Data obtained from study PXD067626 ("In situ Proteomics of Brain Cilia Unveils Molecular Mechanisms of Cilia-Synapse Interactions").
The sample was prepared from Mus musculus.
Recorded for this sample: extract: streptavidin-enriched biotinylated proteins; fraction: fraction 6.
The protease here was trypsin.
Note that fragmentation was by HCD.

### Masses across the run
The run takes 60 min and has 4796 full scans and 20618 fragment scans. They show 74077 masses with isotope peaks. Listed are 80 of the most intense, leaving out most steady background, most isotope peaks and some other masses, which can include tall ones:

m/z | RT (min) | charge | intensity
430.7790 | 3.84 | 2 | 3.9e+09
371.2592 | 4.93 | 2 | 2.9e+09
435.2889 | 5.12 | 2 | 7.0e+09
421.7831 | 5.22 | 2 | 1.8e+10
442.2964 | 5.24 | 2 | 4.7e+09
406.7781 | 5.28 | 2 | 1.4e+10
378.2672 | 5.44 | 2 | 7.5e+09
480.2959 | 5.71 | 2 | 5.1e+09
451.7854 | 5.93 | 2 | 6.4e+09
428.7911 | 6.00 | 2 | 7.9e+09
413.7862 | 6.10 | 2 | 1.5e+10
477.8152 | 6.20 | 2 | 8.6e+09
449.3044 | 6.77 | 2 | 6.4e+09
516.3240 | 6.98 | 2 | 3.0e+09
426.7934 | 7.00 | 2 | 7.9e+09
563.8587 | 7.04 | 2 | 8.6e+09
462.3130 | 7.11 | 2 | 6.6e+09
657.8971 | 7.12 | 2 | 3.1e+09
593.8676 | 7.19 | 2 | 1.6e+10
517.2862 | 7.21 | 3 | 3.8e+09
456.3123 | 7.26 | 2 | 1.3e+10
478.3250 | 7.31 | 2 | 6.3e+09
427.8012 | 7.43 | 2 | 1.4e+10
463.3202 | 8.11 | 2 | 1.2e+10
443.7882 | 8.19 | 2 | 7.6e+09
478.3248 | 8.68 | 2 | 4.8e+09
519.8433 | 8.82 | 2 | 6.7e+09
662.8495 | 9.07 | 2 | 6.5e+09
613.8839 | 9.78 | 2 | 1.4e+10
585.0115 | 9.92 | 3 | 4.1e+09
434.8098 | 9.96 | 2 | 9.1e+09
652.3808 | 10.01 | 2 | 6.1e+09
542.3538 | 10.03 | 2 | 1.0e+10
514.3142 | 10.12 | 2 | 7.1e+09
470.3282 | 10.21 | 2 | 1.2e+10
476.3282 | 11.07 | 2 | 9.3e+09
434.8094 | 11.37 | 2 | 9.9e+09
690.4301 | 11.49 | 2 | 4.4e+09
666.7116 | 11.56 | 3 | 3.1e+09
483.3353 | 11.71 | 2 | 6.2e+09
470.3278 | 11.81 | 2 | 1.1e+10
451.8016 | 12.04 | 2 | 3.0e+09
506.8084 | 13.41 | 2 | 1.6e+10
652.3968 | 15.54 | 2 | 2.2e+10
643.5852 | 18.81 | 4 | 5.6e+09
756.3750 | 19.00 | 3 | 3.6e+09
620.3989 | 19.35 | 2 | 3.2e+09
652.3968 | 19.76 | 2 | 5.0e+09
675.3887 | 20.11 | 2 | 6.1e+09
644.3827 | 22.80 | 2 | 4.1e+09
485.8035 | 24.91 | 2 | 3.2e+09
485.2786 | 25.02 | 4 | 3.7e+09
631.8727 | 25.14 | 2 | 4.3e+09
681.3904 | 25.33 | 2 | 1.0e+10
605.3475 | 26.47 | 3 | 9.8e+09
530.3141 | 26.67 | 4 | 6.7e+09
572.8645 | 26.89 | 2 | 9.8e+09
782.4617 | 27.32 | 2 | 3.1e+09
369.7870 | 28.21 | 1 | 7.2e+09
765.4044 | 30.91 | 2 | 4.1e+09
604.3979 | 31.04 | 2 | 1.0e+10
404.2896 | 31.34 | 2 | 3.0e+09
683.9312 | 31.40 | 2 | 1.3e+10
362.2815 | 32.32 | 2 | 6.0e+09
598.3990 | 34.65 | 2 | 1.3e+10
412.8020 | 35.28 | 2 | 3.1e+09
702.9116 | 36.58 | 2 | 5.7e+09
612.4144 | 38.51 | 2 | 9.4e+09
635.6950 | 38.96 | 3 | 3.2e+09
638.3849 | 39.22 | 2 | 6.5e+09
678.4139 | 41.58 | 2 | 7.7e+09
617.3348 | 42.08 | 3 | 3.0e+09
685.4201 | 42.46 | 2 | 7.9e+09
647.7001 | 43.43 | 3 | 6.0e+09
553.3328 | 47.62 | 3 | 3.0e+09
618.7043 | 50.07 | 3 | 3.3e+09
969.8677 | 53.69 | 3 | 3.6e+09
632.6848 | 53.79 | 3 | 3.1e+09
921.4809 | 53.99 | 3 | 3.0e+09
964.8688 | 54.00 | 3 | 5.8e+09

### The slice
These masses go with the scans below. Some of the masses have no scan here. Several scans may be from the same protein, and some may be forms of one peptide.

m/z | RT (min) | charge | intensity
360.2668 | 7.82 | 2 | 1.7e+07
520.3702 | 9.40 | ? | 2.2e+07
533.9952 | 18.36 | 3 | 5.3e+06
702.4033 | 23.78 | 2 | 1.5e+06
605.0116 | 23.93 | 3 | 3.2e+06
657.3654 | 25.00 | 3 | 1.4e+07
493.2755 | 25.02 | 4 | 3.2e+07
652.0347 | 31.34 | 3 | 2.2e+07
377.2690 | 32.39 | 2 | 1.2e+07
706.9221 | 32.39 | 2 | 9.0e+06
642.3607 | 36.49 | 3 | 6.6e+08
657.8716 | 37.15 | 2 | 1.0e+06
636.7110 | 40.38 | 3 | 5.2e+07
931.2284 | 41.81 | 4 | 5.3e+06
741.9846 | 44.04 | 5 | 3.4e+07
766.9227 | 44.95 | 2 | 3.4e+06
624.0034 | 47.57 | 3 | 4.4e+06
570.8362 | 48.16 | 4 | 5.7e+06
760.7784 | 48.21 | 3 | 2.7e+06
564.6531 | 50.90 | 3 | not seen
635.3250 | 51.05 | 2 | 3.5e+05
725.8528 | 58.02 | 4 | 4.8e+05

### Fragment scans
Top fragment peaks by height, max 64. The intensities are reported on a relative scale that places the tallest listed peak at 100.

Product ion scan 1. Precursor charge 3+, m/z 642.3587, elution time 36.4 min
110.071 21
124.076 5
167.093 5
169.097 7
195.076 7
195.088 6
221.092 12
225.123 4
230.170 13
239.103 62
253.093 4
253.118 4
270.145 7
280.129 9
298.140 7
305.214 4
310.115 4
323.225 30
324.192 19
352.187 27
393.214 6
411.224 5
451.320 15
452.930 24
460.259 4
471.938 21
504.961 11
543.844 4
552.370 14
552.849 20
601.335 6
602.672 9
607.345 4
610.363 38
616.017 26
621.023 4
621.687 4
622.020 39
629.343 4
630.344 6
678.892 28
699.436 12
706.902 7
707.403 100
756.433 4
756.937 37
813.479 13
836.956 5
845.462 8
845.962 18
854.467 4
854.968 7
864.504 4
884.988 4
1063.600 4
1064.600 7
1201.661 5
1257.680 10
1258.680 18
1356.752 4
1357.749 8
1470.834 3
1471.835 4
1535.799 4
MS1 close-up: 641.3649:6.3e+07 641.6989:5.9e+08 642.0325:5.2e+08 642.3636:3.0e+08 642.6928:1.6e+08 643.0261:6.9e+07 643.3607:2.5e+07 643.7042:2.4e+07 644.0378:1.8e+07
Peaks accounted for: none made
Candidate: unknown

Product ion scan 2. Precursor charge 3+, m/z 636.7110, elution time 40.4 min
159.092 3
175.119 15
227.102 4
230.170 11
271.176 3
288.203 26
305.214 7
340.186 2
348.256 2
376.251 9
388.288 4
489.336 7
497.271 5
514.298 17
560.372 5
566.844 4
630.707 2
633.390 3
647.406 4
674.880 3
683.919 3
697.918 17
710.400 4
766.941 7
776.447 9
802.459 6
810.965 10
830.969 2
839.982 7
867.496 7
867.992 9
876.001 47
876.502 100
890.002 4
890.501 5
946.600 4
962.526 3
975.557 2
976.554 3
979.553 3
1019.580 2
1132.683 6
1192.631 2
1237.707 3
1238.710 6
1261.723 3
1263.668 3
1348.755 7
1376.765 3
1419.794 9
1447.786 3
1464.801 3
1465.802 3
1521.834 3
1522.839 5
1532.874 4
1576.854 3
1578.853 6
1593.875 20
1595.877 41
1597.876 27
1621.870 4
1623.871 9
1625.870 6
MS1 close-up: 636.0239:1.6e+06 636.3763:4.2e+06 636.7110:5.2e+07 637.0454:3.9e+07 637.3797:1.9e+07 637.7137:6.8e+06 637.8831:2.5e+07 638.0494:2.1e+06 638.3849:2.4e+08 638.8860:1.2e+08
Peaks accounted for:
- 159.092: imm. W
- 175.119: y1
- 271.176: y2-NH3
- 288.203: y2
- 305.214: tag ion
- 340.186: internal PEI
- 348.256: a1
- 376.251: b1
- 489.336: b2
- 497.271: y4-NH3
- 514.298: y4
- 560.372: b3
- 566.844: y6(2+)
- 630.707: prec-H2O(3+)
- 647.406: b4
- 674.880: y8(2+)
- 697.918: b7(2+)
- 710.400: y9(2+)
- 766.941: y10(2+)
- 776.447: b5
- 802.459: b9-NH3(2+)
- 810.965: b9(2+)
- 946.600: y5
- 962.526: b6
- 1132.683: y6
- 1261.723: y7
- 1348.755: y8
- 1419.794: y9
- 1532.874: y10
Candidate: (+304.21)-ALASEWK(+304.21)PEIR, very strong
Protein: Neural cell adhesion molecule 1 (Ncam1, P13595)

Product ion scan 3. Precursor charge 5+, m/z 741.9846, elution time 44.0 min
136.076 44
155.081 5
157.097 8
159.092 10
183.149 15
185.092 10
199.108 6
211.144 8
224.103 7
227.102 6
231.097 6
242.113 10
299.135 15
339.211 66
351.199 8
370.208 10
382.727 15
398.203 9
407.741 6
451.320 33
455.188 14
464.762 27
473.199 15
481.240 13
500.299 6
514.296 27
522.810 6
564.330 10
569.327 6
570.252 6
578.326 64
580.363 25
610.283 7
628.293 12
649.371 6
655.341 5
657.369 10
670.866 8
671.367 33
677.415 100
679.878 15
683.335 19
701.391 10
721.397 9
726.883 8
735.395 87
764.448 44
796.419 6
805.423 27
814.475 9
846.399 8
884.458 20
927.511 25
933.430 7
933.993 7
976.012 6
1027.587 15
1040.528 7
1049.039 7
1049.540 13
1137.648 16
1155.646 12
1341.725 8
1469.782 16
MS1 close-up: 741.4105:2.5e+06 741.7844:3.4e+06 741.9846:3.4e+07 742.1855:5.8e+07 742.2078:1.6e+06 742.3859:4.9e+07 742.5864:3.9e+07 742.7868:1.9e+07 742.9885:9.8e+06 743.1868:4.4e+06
Peaks accounted for:
- 136.076: imm. Y
- 159.092: imm. W
- 224.103: internal GSP-H2O
- 242.113: internal GSP
- 339.211: y3(2+)
- 382.727: y4(2+)
- 451.320: y1
- 580.363: y2
- 677.415: y3
- 764.448: y4
- 933.993: y13(2+)
Candidate: (+304.21)-VPMNGFAELYGSNGPQLFTIEQWGSPEK(+304.21) isolated at M+1, weak
Protein: E3 ubiquitin-protein ligase NEDD4-like (Nedd4l, Q8CFI0), if the peptide is right

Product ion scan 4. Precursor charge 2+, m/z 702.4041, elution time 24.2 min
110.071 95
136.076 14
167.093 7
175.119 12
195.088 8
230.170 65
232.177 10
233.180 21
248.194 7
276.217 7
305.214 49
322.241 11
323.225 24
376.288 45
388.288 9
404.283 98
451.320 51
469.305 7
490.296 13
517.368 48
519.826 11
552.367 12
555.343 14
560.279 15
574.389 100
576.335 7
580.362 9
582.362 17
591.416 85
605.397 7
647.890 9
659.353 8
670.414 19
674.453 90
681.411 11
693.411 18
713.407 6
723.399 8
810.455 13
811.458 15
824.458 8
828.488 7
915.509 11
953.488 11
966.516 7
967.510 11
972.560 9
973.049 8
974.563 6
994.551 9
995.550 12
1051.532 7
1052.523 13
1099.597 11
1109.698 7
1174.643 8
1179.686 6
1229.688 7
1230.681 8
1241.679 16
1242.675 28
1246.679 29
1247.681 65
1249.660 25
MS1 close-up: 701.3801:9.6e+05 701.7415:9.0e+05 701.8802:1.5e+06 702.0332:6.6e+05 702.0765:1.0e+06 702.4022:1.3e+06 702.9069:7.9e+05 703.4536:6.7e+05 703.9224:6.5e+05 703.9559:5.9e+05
Peaks accounted for:
- 305.214: tag ion
- 451.320: y1
- 576.335: b3
- 580.362: y2
- 681.411: y3
- 723.399: b4
- 811.458: y4-NH3
- 824.458: b5
- 828.488: y4
- 915.509: y5
- 953.488: b6
Candidate: (+304.21)-PSSFTEK(+304.21), moderate
Protein: Rho GTPase-activating protein 32 (Arhgap32, Q811P8), if the peptide is right

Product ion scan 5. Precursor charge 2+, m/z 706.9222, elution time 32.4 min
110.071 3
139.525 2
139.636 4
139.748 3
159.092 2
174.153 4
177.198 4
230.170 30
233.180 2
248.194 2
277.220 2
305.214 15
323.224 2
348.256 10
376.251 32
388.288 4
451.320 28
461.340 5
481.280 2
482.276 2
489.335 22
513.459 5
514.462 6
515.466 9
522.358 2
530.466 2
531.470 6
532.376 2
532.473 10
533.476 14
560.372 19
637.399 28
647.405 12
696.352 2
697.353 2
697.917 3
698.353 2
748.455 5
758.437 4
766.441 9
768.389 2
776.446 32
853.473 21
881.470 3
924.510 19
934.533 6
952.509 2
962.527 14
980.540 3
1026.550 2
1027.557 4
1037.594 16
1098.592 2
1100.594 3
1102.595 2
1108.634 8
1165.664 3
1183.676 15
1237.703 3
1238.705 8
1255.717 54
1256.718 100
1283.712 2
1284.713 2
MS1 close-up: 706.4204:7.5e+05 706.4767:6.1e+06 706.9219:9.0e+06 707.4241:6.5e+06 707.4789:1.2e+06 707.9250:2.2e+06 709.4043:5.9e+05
Compared with scan 2, this peptide measures about 495.28 Da lighter. The peaks in common include scan 2's b1, b2, b3, b4, b5 and b6. Moved by the same mass: scan 2's y5 to 451.320 (y1 here), y6 to 637.399 (y2 here), y7 to 766.441 (y3 here), y8 to 853.473 (y4 here), y9 to 924.510 (y5 here).
Peaks accounted for:
- 159.092: imm. W
- 305.214: tag ion
- 348.256: a1
- 376.251: b1
- 451.320: y1
- 461.340: a2
- 489.335: b2
- 532.376: a3
- 560.372: b3
- 637.399: y2
- 647.405: b4
- 697.917: prec-H2O(2+)
- 748.455: a5
- 758.437: b5-H2O
- 766.441: y3
- 776.446: b5
- 853.473: y4
- 924.510: y5
- 934.533: a6
- 962.527: b6
- 1037.594: y6
Candidate: (+304.21)-ALASEWK(+304.21), very strong
Protein: Neural cell adhesion molecule 1 (Ncam1, P13595)

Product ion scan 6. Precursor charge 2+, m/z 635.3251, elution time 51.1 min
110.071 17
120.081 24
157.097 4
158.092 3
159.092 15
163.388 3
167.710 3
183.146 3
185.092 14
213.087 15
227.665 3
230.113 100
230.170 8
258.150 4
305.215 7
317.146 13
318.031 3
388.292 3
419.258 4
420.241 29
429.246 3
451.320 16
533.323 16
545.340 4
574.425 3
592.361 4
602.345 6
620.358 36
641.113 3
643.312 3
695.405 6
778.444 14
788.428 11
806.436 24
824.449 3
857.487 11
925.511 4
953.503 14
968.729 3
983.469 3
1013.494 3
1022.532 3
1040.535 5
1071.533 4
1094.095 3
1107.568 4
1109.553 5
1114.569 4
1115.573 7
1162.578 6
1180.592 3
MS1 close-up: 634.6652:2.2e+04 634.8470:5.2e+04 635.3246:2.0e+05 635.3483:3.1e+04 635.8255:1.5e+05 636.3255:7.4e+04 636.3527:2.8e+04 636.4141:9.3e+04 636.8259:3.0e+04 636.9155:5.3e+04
Peaks accounted for:
- 120.081: imm. F
- 157.097: internal SP-CO
- 159.092: imm. W
- 185.092: internal SP
- 213.087: y2-NH3
- 230.113: y2
- 305.215: tag ion
- 317.146: y3
- 420.241: b1
- 533.323: b2
- 592.361: a3
- 602.345: b3-H2O
- 620.358: b3
- 778.444: a4
- 788.428: b4-H2O
- 806.436: b4
- 925.511: a5
- 953.503: b5
- 1022.532: b6-H2O
- 1040.535: b6
Candidate: (+304.21)-DISWFSPN, very strong
Protein: Neural cell adhesion molecule 1 (Ncam1, P13595)

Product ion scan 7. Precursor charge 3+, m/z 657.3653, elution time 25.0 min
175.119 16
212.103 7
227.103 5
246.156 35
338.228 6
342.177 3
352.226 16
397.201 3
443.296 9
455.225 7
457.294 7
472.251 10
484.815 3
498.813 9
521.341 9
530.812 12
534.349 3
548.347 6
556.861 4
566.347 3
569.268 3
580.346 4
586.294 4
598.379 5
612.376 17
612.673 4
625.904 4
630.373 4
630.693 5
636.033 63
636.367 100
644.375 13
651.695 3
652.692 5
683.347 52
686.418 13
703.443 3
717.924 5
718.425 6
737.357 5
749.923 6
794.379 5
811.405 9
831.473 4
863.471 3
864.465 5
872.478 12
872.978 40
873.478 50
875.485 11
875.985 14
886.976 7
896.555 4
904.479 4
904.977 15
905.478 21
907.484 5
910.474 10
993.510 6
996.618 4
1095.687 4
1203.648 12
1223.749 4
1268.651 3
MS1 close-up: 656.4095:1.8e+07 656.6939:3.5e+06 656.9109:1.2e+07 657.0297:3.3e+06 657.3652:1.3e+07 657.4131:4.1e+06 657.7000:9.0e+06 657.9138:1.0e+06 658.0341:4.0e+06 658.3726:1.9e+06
Peaks accounted for:
- 175.119: y1
- 246.156: y2
- 342.177: y6(2+)
- 352.226: b3(2+)
- 397.201: y7-H2O(2+)
- 455.225: y4-NH3
- 457.294: b5(2+)
- 472.251: y4
- 530.812: b6(2+)
- 569.268: y5-NH3
- 580.346: b7(2+)
- 586.294: y5
- 636.033: prec-CH4SO(3+)
- 636.367: prec-CH4SO(3+)+i
- 644.375: b8(2+)
- 651.695: prec-NH3(3+)
- 683.347: y6
- 686.418: b3-NH3
- 703.443: b3
- 749.923: b10(2+)
- 794.379: y7-NH3
- 811.405: y7
- 896.555: b5-NH3
- 910.474: y8
- 993.510: y9-CH4SO
- 996.618: b6-CH4SO
- 1095.687: b7-CH4SO
- 1203.648: y11-CH4SO
- 1223.749: b8-CH4SO
Candidate: (+304.21)-RLEPLM(+15.99)VQPNPEAR, very strong
Protein: Tubby-related protein 3 (Tulp3, O88413)

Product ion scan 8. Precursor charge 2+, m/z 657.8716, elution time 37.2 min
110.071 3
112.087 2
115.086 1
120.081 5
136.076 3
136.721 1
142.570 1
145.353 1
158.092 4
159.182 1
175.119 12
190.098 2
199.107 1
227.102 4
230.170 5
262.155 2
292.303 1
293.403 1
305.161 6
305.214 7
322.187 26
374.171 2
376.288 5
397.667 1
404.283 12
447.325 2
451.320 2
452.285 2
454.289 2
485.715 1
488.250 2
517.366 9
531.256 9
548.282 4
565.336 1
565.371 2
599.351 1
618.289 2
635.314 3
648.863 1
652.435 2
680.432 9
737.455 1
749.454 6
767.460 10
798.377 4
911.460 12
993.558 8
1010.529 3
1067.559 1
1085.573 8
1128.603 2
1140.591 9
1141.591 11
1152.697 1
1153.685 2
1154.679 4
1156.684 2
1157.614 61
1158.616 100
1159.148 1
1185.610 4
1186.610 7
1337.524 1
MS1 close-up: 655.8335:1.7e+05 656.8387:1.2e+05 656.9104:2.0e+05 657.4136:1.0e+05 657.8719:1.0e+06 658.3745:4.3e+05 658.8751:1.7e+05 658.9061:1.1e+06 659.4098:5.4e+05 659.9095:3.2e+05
Peaks accounted for:
- 112.087: imm. R-NH3
- 120.081: imm. F
- 136.076: imm. Y
- 158.092: y1-NH3
- 175.119: y1
- 305.161: y2-NH3
- 305.214: tag ion
- 322.187: y2
- 374.171: internal PEF
- 376.288: a1
- 404.283: b1
- 517.366: b2
- 531.256: y4-NH3
- 548.282: y4
- 618.289: y5-NH3
- 635.314: y5
- 648.863: prec-H2O(2+)
- 652.435: a3
- 680.432: b3
- 749.454: b4-H2O
- 767.460: b4
- 798.377: y6
- 911.460: y7
- 993.558: b6
Candidate: (+304.21)-VLYSPEFR, very strong
Protein: Myelin-associated glycoprotein (Mag, P20917)

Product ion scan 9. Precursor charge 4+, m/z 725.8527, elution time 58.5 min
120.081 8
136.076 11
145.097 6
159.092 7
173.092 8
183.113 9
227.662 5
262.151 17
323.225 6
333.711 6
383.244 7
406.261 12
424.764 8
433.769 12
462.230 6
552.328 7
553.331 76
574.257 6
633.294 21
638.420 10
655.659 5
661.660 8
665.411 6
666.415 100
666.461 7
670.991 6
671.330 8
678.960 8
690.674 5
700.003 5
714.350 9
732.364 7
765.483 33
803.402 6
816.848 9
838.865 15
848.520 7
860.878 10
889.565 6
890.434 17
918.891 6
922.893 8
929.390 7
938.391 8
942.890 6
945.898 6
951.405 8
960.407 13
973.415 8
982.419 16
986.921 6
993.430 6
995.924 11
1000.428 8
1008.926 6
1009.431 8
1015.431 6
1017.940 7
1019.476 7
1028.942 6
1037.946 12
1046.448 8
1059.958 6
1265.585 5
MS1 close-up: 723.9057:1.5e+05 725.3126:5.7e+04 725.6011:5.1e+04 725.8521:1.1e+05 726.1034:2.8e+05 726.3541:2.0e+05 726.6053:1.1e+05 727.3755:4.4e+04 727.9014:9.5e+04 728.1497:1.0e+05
Peaks accounted for: none made
Candidate: no reliable match

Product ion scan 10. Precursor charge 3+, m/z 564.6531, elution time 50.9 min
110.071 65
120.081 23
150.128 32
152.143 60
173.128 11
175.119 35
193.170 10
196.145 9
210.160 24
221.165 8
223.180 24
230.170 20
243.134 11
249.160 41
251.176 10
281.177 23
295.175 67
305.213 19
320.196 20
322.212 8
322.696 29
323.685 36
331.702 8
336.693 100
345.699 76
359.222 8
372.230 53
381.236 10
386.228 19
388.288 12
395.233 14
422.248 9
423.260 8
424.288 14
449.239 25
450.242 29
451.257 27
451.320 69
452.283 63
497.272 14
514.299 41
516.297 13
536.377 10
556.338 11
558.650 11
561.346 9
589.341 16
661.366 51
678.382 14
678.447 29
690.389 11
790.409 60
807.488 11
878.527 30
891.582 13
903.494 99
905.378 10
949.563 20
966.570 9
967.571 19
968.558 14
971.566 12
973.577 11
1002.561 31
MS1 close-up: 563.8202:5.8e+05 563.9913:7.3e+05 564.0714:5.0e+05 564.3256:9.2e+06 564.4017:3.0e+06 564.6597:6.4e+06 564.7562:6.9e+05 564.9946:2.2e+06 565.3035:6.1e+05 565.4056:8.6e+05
Peaks accounted for:
- 110.071: imm. H
- 120.081: imm. F
- 175.119: y1
- 243.134: internal IE
- 295.175: b2(2+)
- 305.213: tag ion
- 336.693: b3-H2O(2+)
- 345.699: b3(2+)
- 386.228: b4-H2O(2+)
- 395.233: b4(2+)
- 424.288: a1
- 452.283: b1
- 497.272: y4-NH3
- 514.299: y4
- 516.297: b6(2+)
- 558.650: prec-H2O(3+)
- 561.346: a2
- 589.341: b2
- 661.366: y5
- 690.389: b3
- 790.409: y6
- 903.494: y7
- 1002.561: y8
Candidate: (+304.21)-FHTVIEFPLER, very strong
Protein: Rho GTPase-activating protein 32 (Arhgap32, Q811P8)

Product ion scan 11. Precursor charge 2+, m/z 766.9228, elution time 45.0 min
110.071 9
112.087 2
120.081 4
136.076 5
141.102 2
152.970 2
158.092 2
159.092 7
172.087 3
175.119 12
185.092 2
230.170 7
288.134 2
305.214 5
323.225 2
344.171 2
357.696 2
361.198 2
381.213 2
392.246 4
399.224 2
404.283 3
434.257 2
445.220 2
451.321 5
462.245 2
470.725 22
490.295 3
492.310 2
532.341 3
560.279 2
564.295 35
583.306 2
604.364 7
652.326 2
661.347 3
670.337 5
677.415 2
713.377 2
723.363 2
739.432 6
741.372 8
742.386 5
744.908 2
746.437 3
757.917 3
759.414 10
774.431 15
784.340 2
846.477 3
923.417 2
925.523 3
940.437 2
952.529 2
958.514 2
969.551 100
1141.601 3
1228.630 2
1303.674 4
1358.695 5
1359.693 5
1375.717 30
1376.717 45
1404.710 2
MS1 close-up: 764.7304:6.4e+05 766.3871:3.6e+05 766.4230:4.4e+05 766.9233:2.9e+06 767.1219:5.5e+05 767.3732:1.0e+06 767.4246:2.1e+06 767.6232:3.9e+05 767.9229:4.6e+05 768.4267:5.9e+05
Peaks accounted for:
- 112.087: imm. R-NH3
- 158.092: y1-NH3
- 159.092: imm. W
- 175.119: y1
- 185.092: internal PS
- 288.134: internal TW
- 305.214: tag ion
- 344.171: y2-NH3
- 361.198: y2
- 392.246: b1
- 399.224: internal PSIT
- 445.220: y3-NH3
- 462.245: y3
- 564.295: b3
- 661.347: b4
- 742.386: y6-NH3
- 746.437: a5
- 757.917: prec-H2O(2+)
- 759.414: y6
- 774.431: b5
- 952.529: y8-NH3
- 958.514: b7
- 969.551: y8
- 1141.601: y10
Candidate: (+304.21)-SGDPIPSITWR, very strong
Protein: Neural cell adhesion molecule 1 (Ncam1, P13595)

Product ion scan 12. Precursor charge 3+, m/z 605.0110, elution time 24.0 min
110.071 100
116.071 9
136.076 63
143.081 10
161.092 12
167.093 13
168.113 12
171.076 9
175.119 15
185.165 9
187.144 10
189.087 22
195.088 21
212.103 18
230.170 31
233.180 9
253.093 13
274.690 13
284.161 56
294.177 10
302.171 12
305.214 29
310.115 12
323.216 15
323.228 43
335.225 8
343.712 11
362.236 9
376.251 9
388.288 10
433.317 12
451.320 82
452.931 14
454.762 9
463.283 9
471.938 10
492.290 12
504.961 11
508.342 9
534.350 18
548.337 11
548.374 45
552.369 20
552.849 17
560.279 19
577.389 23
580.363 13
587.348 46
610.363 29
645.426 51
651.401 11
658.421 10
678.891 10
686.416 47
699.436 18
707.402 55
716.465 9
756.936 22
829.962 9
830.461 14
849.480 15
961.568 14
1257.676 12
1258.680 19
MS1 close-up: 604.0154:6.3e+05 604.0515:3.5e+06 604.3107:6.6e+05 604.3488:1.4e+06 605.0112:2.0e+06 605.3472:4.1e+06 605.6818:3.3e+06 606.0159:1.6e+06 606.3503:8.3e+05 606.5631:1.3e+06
Peaks accounted for:
- 136.076: imm. Y
- 274.690: y2(2+)
- 305.214: tag ion
- 323.216: y3(2+)
- 362.236: b1
- 451.320: y1
- 548.374: y2
- 587.348: b3
- 645.426: y3
- 658.421: a4
- 686.416: b4
- 699.436: y4-NH3
- 716.465: y4
- 849.480: b5
Candidate: (+304.21)-GPQVYTM(+15.99)APPK(+304.21), very strong

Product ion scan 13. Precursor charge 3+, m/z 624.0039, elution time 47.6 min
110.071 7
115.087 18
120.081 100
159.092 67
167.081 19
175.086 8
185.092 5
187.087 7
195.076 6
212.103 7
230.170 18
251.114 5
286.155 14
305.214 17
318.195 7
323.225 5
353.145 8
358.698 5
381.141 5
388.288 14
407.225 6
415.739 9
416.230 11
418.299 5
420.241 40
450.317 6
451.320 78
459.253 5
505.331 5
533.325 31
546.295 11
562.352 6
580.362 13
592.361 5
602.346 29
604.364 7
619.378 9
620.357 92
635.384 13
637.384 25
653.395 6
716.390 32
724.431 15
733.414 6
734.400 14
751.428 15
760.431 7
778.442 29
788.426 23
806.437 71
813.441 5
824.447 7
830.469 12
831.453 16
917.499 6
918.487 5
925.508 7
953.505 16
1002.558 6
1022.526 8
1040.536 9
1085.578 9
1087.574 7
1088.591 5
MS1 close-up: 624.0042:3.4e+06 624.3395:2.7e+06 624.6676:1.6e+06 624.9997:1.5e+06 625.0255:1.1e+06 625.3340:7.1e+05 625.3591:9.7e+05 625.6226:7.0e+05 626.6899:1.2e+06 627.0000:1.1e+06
Peaks accounted for: none made
Candidate: no confident match

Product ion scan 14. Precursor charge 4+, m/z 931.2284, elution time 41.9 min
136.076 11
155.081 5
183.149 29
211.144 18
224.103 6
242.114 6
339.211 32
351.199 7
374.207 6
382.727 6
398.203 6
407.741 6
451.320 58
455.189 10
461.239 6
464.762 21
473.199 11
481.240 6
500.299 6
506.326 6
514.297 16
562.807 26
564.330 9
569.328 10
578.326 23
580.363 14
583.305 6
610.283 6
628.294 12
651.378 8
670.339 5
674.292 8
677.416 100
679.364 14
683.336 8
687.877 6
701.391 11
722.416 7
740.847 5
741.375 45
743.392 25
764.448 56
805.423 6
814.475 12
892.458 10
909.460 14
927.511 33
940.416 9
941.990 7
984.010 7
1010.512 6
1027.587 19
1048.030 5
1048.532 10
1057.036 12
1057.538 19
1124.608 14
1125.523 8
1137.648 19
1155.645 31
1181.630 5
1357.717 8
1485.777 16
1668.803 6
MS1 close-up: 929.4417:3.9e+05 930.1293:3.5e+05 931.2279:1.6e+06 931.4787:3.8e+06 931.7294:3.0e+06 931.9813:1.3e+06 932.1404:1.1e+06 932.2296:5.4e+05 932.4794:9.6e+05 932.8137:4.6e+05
Peaks accounted for:
- 136.076: imm. Y
- 224.103: internal GSP-H2O
- 242.114: internal GSP
- 339.211: y3(2+)
- 382.727: y4(2+)
- 451.320: y1
- 461.239: internal FAEL
- 580.363: y2
- 677.416: y3
- 764.448: y4
Candidate: (+304.21)-VPM(+15.99)NGFAELYGSNGPQLFTIEQWGSPEK(+304.21) isolated at M+1, very weak; or (+304.21)-VP(+15.99)MNGFAELYGSNGPQLFTIEQWGSPEK(+304.21) isolated at M+1, very weak; or (+304.21)-VPMNGFAELYGSNGP(+15.99)QLFTIEQWGSPEK(+304.21) isolated at M+1, very weak
Same sequence; the site is what is uncertain.
Protein: E3 ubiquitin-protein ligase NEDD4-like (Nedd4l, Q8CFI0), if the peptide is right

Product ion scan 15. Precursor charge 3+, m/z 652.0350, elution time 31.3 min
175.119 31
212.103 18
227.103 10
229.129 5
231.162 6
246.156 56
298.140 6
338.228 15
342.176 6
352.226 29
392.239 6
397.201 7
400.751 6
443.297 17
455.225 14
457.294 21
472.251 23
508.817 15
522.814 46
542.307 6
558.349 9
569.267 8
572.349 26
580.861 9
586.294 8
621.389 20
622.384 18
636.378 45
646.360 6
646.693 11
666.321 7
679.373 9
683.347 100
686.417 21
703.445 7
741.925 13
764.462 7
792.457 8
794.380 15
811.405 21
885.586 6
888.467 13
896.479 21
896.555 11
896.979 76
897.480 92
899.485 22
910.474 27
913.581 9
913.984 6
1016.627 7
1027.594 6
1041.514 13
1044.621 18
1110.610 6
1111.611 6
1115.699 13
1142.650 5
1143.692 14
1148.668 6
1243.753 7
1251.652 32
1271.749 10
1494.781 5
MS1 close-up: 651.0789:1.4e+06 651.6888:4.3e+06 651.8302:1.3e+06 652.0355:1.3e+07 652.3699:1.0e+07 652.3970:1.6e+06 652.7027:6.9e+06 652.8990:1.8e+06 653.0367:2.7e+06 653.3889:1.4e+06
Compared with scan 7, the neutral mass is about 15.99 Da lighter. Recurring here: scan 7's y1, y2, y4, y5, y6, y6(2+), y7 and y8. Shifted by that mass, divided by the ion's charge: that scan's b6(2+) to 522.814, b7(2+) to 572.349, b8(2+) to 636.378, b10(2+) to 741.925.
Peaks accounted for:
- 175.119: y1
- 212.103: internal PN
- 227.103: internal EP
- 229.129: y2-NH3
- 231.162: b1(2+)
- 246.156: y2
- 298.140: internal PEA
- 342.176: y6(2+)
- 352.226: b3(2+)
- 392.239: b4-NH3(2+)
- 397.201: y7-H2O(2+)
- 400.751: b4(2+)
- 455.225: y4-NH3
- 457.294: b5(2+)
- 472.251: y4
- 522.814: b6(2+)
- 569.267: y5-NH3
- 572.349: b7(2+)
- 586.294: y5
- 636.378: b8(2+)
- 646.360: prec-NH3(3+)
- 646.693: prec-NH3(3+)+i
- 666.321: y6-NH3
- 683.347: y6
- 686.417: b3-NH3
- 703.445: b3
- 741.925: b10(2+)
- 794.380: y7-NH3
- 811.405: y7
- 885.586: a5
- 896.555: b5-NH3
- 910.474: y8
- 913.581: b5
- 1016.627: a6
- 1027.594: b6-NH3
- 1041.514: y9
- 1044.621: b6
- 1115.699: a7
- 1143.692: b7
- 1243.753: a8
- 1251.652: y11
- 1271.749: b8
Candidate: (+304.21)-RLEPLMVQPNPEAR, very strong
Protein: Tubby-related protein 3 (Tulp3, O88413)

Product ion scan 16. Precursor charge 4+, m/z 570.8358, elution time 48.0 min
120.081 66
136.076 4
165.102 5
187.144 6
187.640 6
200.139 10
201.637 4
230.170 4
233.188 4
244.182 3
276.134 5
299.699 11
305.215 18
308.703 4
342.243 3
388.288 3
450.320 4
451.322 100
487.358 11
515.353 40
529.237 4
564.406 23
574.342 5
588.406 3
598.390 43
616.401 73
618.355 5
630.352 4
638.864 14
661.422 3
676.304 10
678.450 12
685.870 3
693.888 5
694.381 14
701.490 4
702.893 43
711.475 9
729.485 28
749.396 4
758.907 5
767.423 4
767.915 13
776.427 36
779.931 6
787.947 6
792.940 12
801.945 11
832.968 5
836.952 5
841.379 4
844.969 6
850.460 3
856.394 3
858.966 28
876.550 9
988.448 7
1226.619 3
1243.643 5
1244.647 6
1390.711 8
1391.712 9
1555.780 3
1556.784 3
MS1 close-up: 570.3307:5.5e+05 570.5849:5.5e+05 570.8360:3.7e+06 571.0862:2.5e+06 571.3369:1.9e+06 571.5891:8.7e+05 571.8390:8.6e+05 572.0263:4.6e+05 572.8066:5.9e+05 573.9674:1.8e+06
Peaks accounted for:
- 120.081: imm. F
- 276.134: internal FQ
- 305.215: tag ion
- 451.322: y1
- 487.358: a2
- 515.353: b2
- 529.237: internal QERD
- 564.406: y2
- 574.342: y7(2+)
- 588.406: a3
- 598.390: b3-H2O
- 616.401: b3
- 630.352: y8-NH3(2+)
- 638.864: y8(2+)
- 661.422: y3-NH3
- 678.450: y3
- 693.888: b9-H2O(2+)
- 694.381: b9-NH3(2+)
- 701.490: a4
- 702.893: b9(2+)
- 711.475: b4-H2O
- 729.485: b4
- 767.423: y10-H2O(2+)
- 767.915: y10-NH3(2+)
- 776.427: y10(2+)
- 792.940: b11-H2O(2+)
- 801.945: b11(2+)
- 832.968: y11(2+)
- 850.460: b12-NH3(2+)
- 858.966: b12(2+)
- 876.550: b5
Candidate: (+304.21)-PITIFQERDPTNIK(+304.21), very strong
Protein: Glyceraldehyde-3-phosphate dehydrogenase (Gapdh, P16858)

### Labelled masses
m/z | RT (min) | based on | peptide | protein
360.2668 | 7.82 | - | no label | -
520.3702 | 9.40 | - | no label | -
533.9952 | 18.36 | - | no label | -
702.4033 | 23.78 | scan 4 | (+304.21)-PSSFTEK(+304.21) (uncertain) | Arhgap32, if the peptide is right
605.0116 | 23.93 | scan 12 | (+304.21)-GPQVYTM(+15.99)APPK(+304.21) | -
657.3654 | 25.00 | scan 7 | (+304.21)-RLEPLM(+15.99)VQPNPEAR | Tulp3
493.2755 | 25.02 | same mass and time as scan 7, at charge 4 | (+304.21)-RLEPLM(+15.99)VQPNPEAR | Tulp3
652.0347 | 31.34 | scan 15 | (+304.21)-RLEPLMVQPNPEAR | Tulp3
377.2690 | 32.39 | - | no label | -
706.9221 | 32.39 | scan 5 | (+304.21)-ALASEWK(+304.21) | Ncam1
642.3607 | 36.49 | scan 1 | no label | -
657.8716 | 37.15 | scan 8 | (+304.21)-VLYSPEFR | Mag
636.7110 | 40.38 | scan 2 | (+304.21)-ALASEWK(+304.21)PEIR | Ncam1
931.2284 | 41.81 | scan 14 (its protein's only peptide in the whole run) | (+304.21)-VPM(+15.99)NGFAELYGSNGPQLFTIEQWGSPEK(+304.21) isolated at M+1 (only a guess) | Nedd4l, if the peptide is right (rests on one peptide)
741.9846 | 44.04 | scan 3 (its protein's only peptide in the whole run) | (+304.21)-VPMNGFAELYGSNGPQLFTIEQWGSPEK(+304.21) isolated at M+1 (uncertain) | Nedd4l, if the peptide is right (rests on one peptide)
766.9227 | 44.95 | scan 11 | (+304.21)-SGDPIPSITWR | Ncam1
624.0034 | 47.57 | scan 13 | no label | -
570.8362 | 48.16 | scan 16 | (+304.21)-PITIFQERDPTNIK(+304.21) | Gapdh
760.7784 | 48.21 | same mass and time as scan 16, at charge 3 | (+304.21)-PITIFQERDPTNIK(+304.21) | Gapdh
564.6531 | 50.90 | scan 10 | (+304.21)-FHTVIEFPLER | Arhgap32
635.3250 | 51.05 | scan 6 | (+304.21)-DISWFSPN | Ncam1
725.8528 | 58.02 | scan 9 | no label | -

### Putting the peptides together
- Scans 2, 5, 6 and 11: 4 peptides of Neural cell adhesion molecule 1 (Ncam1, P13595). These scans cover residues 51-58, 333-343 and 641-651 of its 1115 residues.